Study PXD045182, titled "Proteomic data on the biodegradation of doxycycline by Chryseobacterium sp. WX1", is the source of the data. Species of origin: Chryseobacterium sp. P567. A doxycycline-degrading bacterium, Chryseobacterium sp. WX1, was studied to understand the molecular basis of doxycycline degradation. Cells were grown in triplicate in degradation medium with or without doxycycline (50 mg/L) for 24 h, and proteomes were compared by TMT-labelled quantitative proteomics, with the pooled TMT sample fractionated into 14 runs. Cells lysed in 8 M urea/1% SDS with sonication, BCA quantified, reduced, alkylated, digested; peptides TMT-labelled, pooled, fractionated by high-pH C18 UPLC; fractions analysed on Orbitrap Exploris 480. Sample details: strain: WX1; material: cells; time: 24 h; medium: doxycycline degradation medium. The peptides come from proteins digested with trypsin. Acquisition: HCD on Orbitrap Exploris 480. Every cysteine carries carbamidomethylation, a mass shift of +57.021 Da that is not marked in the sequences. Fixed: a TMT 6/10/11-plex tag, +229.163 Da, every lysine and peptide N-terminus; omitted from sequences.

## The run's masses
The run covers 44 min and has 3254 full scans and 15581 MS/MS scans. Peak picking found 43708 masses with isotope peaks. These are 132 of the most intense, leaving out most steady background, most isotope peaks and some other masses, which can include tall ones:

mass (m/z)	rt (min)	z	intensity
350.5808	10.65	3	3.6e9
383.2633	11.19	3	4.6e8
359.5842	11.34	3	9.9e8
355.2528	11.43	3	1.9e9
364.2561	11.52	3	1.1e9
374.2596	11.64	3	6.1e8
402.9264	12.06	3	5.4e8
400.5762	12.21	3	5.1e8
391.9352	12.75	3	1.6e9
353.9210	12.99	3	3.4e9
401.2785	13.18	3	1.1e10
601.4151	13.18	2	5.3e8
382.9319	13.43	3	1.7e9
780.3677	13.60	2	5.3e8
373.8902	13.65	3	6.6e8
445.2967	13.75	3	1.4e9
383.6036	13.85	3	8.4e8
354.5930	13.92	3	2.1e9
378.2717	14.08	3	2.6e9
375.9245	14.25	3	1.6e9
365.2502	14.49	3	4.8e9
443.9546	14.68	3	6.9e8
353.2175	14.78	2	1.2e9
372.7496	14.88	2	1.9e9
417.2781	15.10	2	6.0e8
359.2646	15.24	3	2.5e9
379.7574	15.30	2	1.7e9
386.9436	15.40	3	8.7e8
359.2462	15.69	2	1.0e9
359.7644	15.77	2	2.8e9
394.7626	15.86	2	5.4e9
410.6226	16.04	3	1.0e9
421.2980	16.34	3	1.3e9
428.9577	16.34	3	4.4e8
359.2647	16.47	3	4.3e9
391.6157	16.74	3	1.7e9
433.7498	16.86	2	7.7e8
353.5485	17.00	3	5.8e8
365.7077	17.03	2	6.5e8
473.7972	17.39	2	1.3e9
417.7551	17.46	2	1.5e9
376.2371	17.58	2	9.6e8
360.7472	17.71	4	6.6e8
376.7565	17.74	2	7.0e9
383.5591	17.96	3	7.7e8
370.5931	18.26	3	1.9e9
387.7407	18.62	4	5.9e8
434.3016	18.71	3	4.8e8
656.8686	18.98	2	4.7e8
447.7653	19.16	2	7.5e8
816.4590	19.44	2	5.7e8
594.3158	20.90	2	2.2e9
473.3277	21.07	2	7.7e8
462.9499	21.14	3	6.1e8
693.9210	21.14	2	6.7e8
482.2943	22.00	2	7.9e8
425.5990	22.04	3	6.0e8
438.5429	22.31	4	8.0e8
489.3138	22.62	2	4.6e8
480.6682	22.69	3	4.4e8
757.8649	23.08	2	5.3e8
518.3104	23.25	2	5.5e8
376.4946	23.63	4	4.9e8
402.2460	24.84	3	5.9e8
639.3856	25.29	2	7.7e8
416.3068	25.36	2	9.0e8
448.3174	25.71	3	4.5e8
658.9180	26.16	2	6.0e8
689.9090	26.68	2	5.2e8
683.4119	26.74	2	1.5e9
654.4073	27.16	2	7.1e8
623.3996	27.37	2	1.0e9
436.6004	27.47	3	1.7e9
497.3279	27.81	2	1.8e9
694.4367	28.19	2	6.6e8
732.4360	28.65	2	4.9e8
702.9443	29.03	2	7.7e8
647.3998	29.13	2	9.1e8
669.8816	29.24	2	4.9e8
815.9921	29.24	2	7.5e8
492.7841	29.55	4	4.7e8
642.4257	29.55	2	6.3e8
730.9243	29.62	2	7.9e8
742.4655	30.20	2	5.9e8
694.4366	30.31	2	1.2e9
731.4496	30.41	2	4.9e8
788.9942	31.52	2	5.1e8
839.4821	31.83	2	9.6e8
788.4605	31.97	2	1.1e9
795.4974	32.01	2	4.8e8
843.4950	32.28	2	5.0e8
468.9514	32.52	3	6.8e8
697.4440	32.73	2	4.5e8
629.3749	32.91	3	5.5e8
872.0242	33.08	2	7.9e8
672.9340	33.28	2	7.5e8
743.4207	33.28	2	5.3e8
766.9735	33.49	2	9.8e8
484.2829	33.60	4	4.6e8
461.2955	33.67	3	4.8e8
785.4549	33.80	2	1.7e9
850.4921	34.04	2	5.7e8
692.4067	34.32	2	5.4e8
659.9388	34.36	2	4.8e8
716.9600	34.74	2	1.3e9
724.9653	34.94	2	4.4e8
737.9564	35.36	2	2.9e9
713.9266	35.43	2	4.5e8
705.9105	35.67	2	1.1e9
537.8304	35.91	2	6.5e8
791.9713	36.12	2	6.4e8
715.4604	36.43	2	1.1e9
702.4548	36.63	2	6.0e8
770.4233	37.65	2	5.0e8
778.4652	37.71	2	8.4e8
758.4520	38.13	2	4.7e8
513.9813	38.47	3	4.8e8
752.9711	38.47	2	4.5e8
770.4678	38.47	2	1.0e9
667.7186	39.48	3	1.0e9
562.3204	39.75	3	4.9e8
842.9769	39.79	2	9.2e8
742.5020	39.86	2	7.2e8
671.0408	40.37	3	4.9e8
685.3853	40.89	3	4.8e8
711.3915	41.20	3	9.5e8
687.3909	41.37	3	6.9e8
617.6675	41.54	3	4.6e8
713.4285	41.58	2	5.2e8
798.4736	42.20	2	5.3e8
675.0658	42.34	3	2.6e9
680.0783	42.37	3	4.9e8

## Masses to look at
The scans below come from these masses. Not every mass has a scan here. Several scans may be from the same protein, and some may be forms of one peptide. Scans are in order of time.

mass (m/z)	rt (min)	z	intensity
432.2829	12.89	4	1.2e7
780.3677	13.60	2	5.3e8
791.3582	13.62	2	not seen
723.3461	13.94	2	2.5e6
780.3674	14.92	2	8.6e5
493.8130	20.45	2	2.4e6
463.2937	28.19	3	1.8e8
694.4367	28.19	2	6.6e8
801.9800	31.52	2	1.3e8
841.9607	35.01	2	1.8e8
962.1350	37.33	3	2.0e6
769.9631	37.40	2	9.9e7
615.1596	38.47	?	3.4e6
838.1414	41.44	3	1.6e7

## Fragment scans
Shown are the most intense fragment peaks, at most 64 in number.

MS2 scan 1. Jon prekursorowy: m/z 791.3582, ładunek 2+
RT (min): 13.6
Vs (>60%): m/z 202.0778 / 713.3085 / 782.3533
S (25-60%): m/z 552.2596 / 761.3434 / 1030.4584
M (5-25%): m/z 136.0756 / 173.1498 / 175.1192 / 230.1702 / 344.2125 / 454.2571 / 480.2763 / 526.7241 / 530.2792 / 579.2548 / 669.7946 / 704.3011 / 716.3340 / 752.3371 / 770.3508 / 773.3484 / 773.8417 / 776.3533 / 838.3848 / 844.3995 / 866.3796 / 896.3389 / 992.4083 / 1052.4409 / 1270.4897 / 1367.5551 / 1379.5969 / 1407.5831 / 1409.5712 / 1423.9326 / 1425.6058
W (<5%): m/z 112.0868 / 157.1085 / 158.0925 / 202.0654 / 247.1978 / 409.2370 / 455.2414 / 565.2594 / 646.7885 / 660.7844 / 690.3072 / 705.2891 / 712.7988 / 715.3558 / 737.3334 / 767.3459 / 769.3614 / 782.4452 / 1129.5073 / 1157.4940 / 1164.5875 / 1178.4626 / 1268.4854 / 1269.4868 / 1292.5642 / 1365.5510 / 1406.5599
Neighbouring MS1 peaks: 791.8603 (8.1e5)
Proposed sequence: NADGQEGYAYSR and a sodium ion in place of a proton (+21.982 Da), position not fixed by the fragments
Posterior probability: 0.90
Annotated peaks:
  112.0868 immonium R-NH3
  136.0756 immonium Y
  157.1085 y1-H2O
  158.0925 y1-NH3
  175.1192 y1
  230.1702 intact tag
  344.2125 b1
  552.2596 b3
  716.3340 y6
  737.3334 b5
  782.3533 p-H2O^2+
  838.3848 a6
  866.3796 b6
  1030.4584 y9
  1129.5073 a9
  1157.4940 b9
  1379.5969 a11
  1407.5831 b11

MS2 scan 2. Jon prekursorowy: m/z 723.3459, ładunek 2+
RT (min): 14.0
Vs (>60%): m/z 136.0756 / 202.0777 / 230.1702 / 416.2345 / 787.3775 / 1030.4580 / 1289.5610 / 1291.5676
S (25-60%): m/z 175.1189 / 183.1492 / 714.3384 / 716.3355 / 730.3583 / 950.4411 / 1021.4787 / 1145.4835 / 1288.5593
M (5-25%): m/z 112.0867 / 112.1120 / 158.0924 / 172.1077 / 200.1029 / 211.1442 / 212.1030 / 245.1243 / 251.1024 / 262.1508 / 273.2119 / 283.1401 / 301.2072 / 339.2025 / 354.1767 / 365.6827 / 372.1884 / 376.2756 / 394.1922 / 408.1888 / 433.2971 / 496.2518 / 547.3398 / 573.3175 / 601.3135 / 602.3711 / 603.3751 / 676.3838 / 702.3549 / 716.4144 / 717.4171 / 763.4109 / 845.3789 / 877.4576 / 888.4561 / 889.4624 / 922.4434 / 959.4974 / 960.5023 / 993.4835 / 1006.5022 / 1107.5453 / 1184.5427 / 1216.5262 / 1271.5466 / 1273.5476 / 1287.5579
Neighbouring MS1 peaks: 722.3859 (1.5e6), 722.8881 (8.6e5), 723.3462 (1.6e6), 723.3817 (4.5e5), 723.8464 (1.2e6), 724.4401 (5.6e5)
Against scan 1, the neutral mass is about 136.02 Da lighter. Recurring here: scan 1's y1, y6 and y9. Moved by the same mass: scan 1's b3 to 416.2345 (b2 here), b5 to 601.3135 (b4 here), b6 to 730.3583 (b5 here), b9 to 1021.4787 (b8 here).
Proposed sequence: ADGQEGYAYSR
Posterior probability: 0.99
Annotated peaks:
  112.0867 immonium R-NH3
  136.0756 immonium Y
  158.0924 y1-NH3
  175.1189 y1
  230.1702 intact tag
  245.1243 y2-NH3
  251.1024 int. YS
  262.1508 y2
  273.2119 a1
  301.2072 b1
  408.1888 y3-NH3
  416.2345 b2
  496.2518 y4
  573.3175 a4
  601.3135 b4
  714.3384 p-H2O^2+
  716.3355 y6
  730.3583 b5
  787.3775 b6
  845.3789 y7
  922.4434 a7
  950.4411 b7
  993.4835 a8
  1021.4787 b8
  1030.4580 y9
  1145.4835 y10
  1184.5427 b9

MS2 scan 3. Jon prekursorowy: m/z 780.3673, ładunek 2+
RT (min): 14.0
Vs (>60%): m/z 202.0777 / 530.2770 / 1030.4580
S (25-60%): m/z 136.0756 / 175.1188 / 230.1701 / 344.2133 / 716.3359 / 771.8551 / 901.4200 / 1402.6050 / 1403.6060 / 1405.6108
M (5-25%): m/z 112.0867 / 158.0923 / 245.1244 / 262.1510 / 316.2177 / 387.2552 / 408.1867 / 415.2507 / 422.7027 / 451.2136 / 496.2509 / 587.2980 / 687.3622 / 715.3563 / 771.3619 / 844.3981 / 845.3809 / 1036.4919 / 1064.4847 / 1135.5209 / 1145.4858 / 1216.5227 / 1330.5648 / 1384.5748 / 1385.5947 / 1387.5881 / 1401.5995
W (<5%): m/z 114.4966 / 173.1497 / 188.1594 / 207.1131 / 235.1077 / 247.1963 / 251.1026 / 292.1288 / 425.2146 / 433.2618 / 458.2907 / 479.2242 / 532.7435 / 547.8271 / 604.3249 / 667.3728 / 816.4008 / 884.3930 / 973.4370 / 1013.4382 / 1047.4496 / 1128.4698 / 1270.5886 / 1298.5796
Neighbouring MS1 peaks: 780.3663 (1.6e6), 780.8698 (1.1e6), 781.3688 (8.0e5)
Relative to scan 1, the neutral mass is about 21.98 Da lighter. The peaks in common include scan 1's b1, y1, y6 and y9. Moved by the same mass: that scan's b3 to 530.2770, b5 to 715.3563, b6 to 844.3981, b9 to 1135.5209.
Proposed sequence: NADGQEGYAYSR
Posterior probability: 0.99
Annotated peaks:
  112.0867 immonium R-NH3
  136.0756 immonium Y
  158.0923 y1-NH3
  175.1188 y1
  207.1131 int. YA-CO
  230.1701 intact tag
  235.1077 int. YA
  245.1244 y2-NH3
  251.1026 int. YS
  262.1510 y2
  292.1288 int. GYA
  316.2177 a1
  344.2133 b1
  387.2552 a2
  408.1867 y3-NH3
  415.2507 b2
  425.2146 y3
  479.2242 y4-NH3
  496.2509 y4
  530.2770 b3
  587.2980 b4
  687.3622 a5
  715.3563 b5
  716.3359 y6
  771.3619 p-H2O^2+
  771.8551 p-NH3^2+
  816.4008 a6
  844.3981 b6
  845.3809 y7
  884.3930 b7-NH3
  901.4200 b7
  973.4370 y8
  1013.4382 y9-NH3
  1030.4580 y9
  1036.4919 a8
  1047.4496 b8-NH3
  1064.4847 b8
  1135.5209 b9
  1145.4858 y10
  1216.5227 y11
  1270.5886 a10
  1298.5796 b10

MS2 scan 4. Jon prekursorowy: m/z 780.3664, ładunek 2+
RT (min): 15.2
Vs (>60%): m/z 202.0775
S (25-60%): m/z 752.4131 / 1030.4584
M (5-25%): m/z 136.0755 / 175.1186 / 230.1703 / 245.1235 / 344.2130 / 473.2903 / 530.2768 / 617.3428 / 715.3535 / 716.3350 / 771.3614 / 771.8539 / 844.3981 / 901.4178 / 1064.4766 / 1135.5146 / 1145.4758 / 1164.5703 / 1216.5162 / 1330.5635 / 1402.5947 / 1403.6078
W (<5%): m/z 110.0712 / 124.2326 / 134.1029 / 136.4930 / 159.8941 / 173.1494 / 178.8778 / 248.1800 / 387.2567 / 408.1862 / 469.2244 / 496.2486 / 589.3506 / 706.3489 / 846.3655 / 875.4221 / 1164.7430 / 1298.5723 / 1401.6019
Same precursor as scan 3. Shared peaks include that scan's b9, b10, y1, y4, y6, y9, y10 and y11.
Proposed sequence: NADGQEGYAYSR
Posterior probability: 0.99
Annotated peaks:
  136.0755 immonium Y
  175.1186 y1
  230.1703 intact tag
  245.1235 y2-NH3
  344.2130 b1
  387.2567 a2
  408.1862 y3-NH3
  496.2486 y4
  530.2768 b3
  715.3535 b5
  716.3350 y6
  771.3614 p-H2O^2+
  771.8539 p-NH3^2+
  844.3981 b6
  901.4178 b7
  1030.4584 y9
  1064.4766 b8
  1135.5146 b9
  1145.4758 y10
  1216.5162 y11
  1298.5723 b10

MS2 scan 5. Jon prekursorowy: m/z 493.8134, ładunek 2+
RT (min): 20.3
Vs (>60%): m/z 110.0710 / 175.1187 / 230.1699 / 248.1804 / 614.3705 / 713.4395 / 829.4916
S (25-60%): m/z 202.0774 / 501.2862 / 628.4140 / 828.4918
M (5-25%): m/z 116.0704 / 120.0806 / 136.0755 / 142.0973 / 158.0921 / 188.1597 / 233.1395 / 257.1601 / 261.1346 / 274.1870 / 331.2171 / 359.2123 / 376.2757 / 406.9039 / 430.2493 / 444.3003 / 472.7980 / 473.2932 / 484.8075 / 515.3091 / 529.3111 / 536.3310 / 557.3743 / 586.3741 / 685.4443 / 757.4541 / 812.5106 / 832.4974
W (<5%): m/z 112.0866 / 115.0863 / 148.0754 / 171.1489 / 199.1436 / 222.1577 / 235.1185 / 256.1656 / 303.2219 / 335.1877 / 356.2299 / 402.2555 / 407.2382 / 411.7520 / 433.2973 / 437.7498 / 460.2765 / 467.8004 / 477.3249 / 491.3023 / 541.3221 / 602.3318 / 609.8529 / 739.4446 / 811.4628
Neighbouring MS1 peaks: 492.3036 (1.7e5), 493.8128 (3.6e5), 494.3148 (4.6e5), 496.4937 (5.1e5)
Proposed sequence: EAALVVR
Posterior probability: 0.95
Annotated peaks:
  112.0866 immonium R-NH3
  158.0921 y1-NH3
  171.1489 int. VV-CO
  175.1187 y1
  199.1436 int. VV
  230.1699 intact tag
  256.1656 int. AAL
  257.1601 y2-NH3
  274.1870 y2
  331.2171 a1
  356.2299 y3-NH3
  359.2123 b1
  402.2555 a2
  430.2493 b2
  473.2932 a3
  484.8075 p-H2O^2+
  501.2862 b3
  557.3743 y5
  586.3741 a4
  614.3705 b4
  628.4140 y6
  685.4443 a5
  713.4395 b5
  812.5106 b6

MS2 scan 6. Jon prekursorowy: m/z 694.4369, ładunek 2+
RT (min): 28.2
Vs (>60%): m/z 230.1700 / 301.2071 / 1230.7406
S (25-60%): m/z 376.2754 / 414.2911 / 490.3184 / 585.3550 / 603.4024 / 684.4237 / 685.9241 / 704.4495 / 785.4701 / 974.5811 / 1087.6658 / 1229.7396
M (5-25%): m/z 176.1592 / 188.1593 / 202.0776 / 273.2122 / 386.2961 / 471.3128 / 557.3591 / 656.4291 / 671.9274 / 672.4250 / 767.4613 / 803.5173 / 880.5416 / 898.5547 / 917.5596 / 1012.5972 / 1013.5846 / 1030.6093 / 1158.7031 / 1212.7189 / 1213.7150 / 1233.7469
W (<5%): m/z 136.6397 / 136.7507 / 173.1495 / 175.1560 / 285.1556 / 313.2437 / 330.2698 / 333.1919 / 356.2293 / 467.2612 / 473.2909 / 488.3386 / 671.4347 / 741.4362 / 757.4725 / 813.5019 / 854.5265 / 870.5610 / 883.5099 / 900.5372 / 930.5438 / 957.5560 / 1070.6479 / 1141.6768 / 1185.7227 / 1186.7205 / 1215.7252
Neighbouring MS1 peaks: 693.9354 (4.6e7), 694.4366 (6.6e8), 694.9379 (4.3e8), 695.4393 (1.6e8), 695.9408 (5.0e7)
Proposed sequence: ALGNVTINK
Posterior probability: 0.99
Annotated peaks:
  230.1700 intact tag
  273.2122 a1
  285.1556 int. LGN
  301.2071 b1
  376.2754 y1
  386.2961 a2
  414.2911 b2
  471.3128 b3
  473.2909 y2-NH3
  490.3184 y2
  557.3591 a4
  585.3550 b4
  603.4024 y3
  656.4291 a5
  684.4237 b5
  685.9241 p-NH3^2+
  704.4495 y4
  757.4725 a6
  767.4613 b6-H2O
  785.4701 b6
  803.5173 y5
  870.5610 a7
  880.5416 b7-H2O
  898.5547 b7
  900.5372 y6-NH3
  917.5596 y6
  957.5560 y7-NH3
  974.5811 y7
  1012.5972 b8
  1070.6479 y8-NH3
  1087.6658 y8

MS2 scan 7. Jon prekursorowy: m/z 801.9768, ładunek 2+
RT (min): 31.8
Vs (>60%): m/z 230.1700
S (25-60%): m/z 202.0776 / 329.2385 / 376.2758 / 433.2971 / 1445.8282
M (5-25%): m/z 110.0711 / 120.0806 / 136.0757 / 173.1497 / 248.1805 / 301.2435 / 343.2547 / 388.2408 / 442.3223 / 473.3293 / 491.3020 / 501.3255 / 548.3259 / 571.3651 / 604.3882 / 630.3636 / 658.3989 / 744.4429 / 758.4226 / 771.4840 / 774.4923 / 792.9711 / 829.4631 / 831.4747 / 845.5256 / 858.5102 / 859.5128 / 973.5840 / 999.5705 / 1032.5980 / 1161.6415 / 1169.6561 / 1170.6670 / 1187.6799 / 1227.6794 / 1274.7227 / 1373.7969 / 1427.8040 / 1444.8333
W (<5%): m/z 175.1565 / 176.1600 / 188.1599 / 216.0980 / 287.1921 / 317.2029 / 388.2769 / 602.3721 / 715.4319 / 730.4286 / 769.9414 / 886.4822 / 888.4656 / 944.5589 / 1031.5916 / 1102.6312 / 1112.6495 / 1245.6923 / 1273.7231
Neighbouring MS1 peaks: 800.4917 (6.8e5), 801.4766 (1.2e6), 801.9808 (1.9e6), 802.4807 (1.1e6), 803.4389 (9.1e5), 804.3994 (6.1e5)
Proposed sequence: GTLEQAGLLDK
Posterior probability: 0.99
Annotated peaks:
  230.1700 intact tag
  287.1921 b1
  376.2758 y1
  388.2408 b2
  473.3293 a3
  491.3020 y2
  501.3255 b3
  602.3721 a4
  604.3882 y3
  630.3636 b4
  730.4286 a5
  758.4226 b5
  774.4923 y5
  792.9711 p-H2O^2+
  829.4631 b6
  845.5256 y6
  886.4822 b7
  973.5840 y7
  999.5705 b8
  1102.6312 y8
  1112.6495 b9
  1227.6794 b10

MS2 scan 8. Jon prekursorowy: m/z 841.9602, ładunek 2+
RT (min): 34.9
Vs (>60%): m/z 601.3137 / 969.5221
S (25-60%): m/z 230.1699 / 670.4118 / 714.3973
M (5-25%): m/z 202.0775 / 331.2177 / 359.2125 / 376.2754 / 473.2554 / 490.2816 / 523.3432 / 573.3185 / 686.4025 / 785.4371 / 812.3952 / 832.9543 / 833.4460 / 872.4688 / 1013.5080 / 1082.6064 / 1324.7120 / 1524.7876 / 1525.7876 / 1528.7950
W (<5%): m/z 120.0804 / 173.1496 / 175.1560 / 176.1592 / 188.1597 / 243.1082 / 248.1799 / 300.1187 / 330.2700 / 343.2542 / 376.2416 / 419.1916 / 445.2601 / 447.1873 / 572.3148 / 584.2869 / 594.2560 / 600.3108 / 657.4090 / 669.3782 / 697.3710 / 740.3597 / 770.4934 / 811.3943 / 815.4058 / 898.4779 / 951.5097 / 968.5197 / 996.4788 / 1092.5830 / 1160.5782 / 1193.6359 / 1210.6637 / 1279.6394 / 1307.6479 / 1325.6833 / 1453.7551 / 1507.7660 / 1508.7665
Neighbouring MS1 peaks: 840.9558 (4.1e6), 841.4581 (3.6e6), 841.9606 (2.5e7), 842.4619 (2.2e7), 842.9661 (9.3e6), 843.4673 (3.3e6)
Proposed sequence: ENQIPSDFFK
Posterior probability: 0.99
Annotated peaks:
  120.0804 immonium F
  230.1699 intact tag
  243.1082 int. NQ
  300.1187 int. PSD
  331.2177 a1
  359.2125 b1
  376.2754 y1
  445.2601 a2
  447.1873 int. PSDF
  473.2554 b2
  523.3432 y2
  573.3185 a3
  584.2869 b3-NH3
  594.2560 int. PSDFF
  601.3137 b3
  670.4118 y3
  686.4025 a4
  697.3710 b4-NH3
  714.3973 b4
  785.4371 y4
  832.9543 p-H2O^2+
  833.4460 p-NH3^2+
  872.4688 y5
  898.4779 b6
  951.5097 y6-H2O
  969.5221 y6
  996.4788 b7-NH3
  1013.5080 b7
  1082.6064 y7
  1160.5782 b8
  1193.6359 y8-NH3
  1210.6637 y8
  1307.6479 b9
  1324.7120 y9

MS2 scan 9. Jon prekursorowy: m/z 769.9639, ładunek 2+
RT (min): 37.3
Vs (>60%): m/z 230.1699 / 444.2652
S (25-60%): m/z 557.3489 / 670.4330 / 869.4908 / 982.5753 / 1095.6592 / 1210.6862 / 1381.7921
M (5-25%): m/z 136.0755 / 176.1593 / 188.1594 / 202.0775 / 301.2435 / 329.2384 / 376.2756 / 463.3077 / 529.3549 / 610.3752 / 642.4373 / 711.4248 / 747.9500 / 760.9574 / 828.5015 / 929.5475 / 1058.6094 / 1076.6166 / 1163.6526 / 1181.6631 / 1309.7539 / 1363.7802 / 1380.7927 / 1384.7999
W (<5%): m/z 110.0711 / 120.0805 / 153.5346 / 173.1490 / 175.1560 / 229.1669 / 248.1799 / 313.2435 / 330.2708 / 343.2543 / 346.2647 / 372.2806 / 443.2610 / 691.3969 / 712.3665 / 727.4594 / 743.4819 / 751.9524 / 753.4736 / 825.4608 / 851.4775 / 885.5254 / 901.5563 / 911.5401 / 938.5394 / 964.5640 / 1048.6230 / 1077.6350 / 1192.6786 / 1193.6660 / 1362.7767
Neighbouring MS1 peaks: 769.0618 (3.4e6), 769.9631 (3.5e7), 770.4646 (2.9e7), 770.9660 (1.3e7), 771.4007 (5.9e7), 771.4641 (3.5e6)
Proposed sequence: VDLITGTFSK
Posterior probability: 0.90
Lower-ranked matches: VDIITGTFSK [0.10]
Mass alone cannot separate the I and L versions.
Annotated peaks, assuming the first:
  120.0805 immonium F
  230.1699 intact tag
  301.2435 a1
  329.2384 b1
  376.2756 y1
  444.2652 b2
  463.3077 y2
  529.3549 a3
  557.3489 b3
  610.3752 y3
  642.4373 a4
  670.4330 b4
  711.4248 y4
  753.4736 b5-H2O
  760.9574 p-H2O^2+
  828.5015 b6
  851.4775 y6-H2O
  869.4908 y6
  901.5563 a7
  911.5401 b7-H2O
  929.5475 b7
  964.5640 y7-H2O
  982.5753 y7
  1048.6230 a8
  1058.6094 b8-H2O
  1076.6166 b8
  1095.6592 y8
  1163.6526 b9
  1192.6786 y9-H2O
  1193.6660 y9-NH3
  1210.6862 y9

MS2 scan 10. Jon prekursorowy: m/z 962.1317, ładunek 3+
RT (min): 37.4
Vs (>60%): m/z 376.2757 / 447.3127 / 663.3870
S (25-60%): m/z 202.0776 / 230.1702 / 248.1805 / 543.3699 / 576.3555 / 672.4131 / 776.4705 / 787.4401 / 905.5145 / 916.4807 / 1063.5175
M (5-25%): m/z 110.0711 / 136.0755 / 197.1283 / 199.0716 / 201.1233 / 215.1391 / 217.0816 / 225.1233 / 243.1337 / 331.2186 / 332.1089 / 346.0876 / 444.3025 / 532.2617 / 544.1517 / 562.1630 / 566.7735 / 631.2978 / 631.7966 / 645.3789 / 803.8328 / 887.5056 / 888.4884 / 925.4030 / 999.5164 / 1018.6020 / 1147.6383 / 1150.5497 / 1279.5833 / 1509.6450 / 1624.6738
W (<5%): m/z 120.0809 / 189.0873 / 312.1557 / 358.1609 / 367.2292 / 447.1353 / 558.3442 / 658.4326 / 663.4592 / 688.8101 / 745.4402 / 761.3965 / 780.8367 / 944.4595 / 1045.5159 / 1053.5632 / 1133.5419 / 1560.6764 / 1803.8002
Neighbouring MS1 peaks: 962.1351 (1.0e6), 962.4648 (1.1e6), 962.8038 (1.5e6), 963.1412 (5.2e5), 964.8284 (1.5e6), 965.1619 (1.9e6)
Proposed sequence: TIVEDEM(ox)SEDDDLEIEISEAK
Posterior probability: 0.99
Annotated peaks:
  189.0873 int. SE-CO
  199.0716 int. SE-H2O
  201.1233 int. IS
  215.1391 int. LE-CO
  217.0816 int. SE
  225.1233 int. LE-H2O
  230.1702 intact tag
  243.1337 int. LE
  331.2186 b1
  332.1089 int. SED
  346.0876 int. DDD
  358.1609 int. DLE
  376.2757 y1
  444.3025 b2
  447.1353 int. SEDD
  447.3127 y2
  543.3699 b3
  558.3442 y3-H2O
  576.3555 y3
  645.3789 y4-H2O
  663.3870 y4
  672.4131 b4
  776.4705 y5
  787.4401 b5
  887.5056 y6-H2O
  888.4884 y6-NH3
  905.5145 y6
  916.4807 b6
  999.5164 b7-CH4SO
  1018.6020 y7
  1045.5159 b7-H2O
  1063.5175 b7
  1147.6383 y8
  1150.5497 b8
  1279.5833 b9
  1509.6450 b11
  1560.6764 b12-CH4SO
  1624.6738 b12

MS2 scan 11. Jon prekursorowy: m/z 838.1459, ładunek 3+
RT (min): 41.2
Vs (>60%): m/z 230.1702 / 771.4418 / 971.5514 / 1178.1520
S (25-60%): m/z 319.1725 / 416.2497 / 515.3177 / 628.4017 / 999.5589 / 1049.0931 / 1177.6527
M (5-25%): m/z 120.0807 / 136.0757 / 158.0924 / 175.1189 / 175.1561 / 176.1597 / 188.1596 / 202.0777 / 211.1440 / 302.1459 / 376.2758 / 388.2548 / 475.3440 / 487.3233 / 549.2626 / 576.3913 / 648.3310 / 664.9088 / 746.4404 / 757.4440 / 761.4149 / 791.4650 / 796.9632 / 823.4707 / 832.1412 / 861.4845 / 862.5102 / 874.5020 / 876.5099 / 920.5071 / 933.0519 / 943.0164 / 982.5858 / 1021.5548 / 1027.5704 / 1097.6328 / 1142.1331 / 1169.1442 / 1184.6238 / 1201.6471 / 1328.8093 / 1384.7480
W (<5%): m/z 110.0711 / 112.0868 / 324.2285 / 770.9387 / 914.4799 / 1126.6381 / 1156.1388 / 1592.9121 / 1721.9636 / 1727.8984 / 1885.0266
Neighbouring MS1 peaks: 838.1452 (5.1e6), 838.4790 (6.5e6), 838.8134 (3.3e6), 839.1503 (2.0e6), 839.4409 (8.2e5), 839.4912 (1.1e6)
Proposed sequence: WVIYETYKPLIVTESGR
Posterior probability: 0.99
Annotated peaks:
  112.0868 immonium R-NH3
  136.0757 immonium Y
  158.0924 y1-NH3
  175.1189 y1
  211.1440 int. PL
  230.1702 intact tag
  302.1459 y3-NH3
  319.1725 y3
  324.2285 int. PLI
  388.2548 a1
  416.2497 b1
  487.3233 a2
  515.3177 b2
  549.2626 y5
  628.4017 b3
  648.3310 y6
  664.9088 y10^2+
  746.4404 y11^2+
  761.4149 y7
  771.4418 b8^2+
  791.4650 b4
  796.9632 y12^2+
  832.1412 p-H2O^3+
  861.4845 y13^2+
  874.5020 y8
  876.5099 b10^2+
  920.5071 b5
  933.0519 b11^2+
  943.0164 y14^2+
  971.5514 y9
  982.5858 b12^2+
  999.5589 y15^2+
  1021.5548 b6
  1049.0931 y16^2+
  1097.6328 b14^2+
  1184.6238 b7
  1328.8093 y10
  1592.9121 y12
  1721.9636 y13
  1885.0266 y14

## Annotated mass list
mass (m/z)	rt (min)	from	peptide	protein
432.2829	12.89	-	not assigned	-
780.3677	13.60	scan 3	NADGQEGYAYSR	SH3 domain-containing protein (A0A411DJK0)
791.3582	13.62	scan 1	NADGQEGYAYSR with a sodium ion in place of a proton (+21.982 Da) (unlocalised)	SH3 domain-containing protein (A0A411DJK0)
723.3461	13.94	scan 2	ADGQEGYAYSR	SH3 domain-containing protein (A0A411DJK0)
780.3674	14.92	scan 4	NADGQEGYAYSR	SH3 domain-containing protein (A0A411DJK0)
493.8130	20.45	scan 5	EAALVVR	Transcriptional regulator MntR (A0A411DMW8)
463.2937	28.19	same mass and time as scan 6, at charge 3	ALGNVTINK	nusA
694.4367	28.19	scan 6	ALGNVTINK	nusA
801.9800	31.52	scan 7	GTLEQAGLLDK	Aminotransferase class I/II-fold pyridoxal phosphate-dependent enzyme (A0A411DT26)
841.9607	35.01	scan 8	ENQIPSDFFK	nusA
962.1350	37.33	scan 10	TIVEDEM(ox)SEDDDLEIEISEAK	nusA
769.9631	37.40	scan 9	VDLITGTFSK	Aminotransferase class I/II-fold pyridoxal phosphate-dependent enzyme (A0A411DT26)
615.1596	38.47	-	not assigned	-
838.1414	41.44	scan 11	WVIYETYKPLIVTESGR	a variant or close relative of Transcriptional regulator MntR (A0A411DMW8)

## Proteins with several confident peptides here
- Scans 1, 2, 3 and 4: 2 peptides of SH3 domain-containing protein (EU348_04815, A0A411DJK0, Chryseobacterium indologenes). These scans cover residues 124-135 of its 139 residues.
- Scans 5 and 11: 2 peptides of Transcriptional regulator MntR (EU348_11175, A0A411DMW8, Chryseobacterium indologenes) or of its close relatives.
- Scans 6, 8 and 10: 3 peptides of Transcription termination/antitermination protein NusA (nusA, A0A1Z3W725, Chryseobacterium indologenes). These scans cover residues 64-84, 168-177 and 290-298 of its 411 residues.
- Scans 7 and 9: 2 peptides of Aminotransferase class I/II-fold pyridoxal phosphate-dependent enzyme (EU348_21135, A0A411DT26, Chryseobacterium indologenes). These scans cover residues 245-265 of its 418 residues.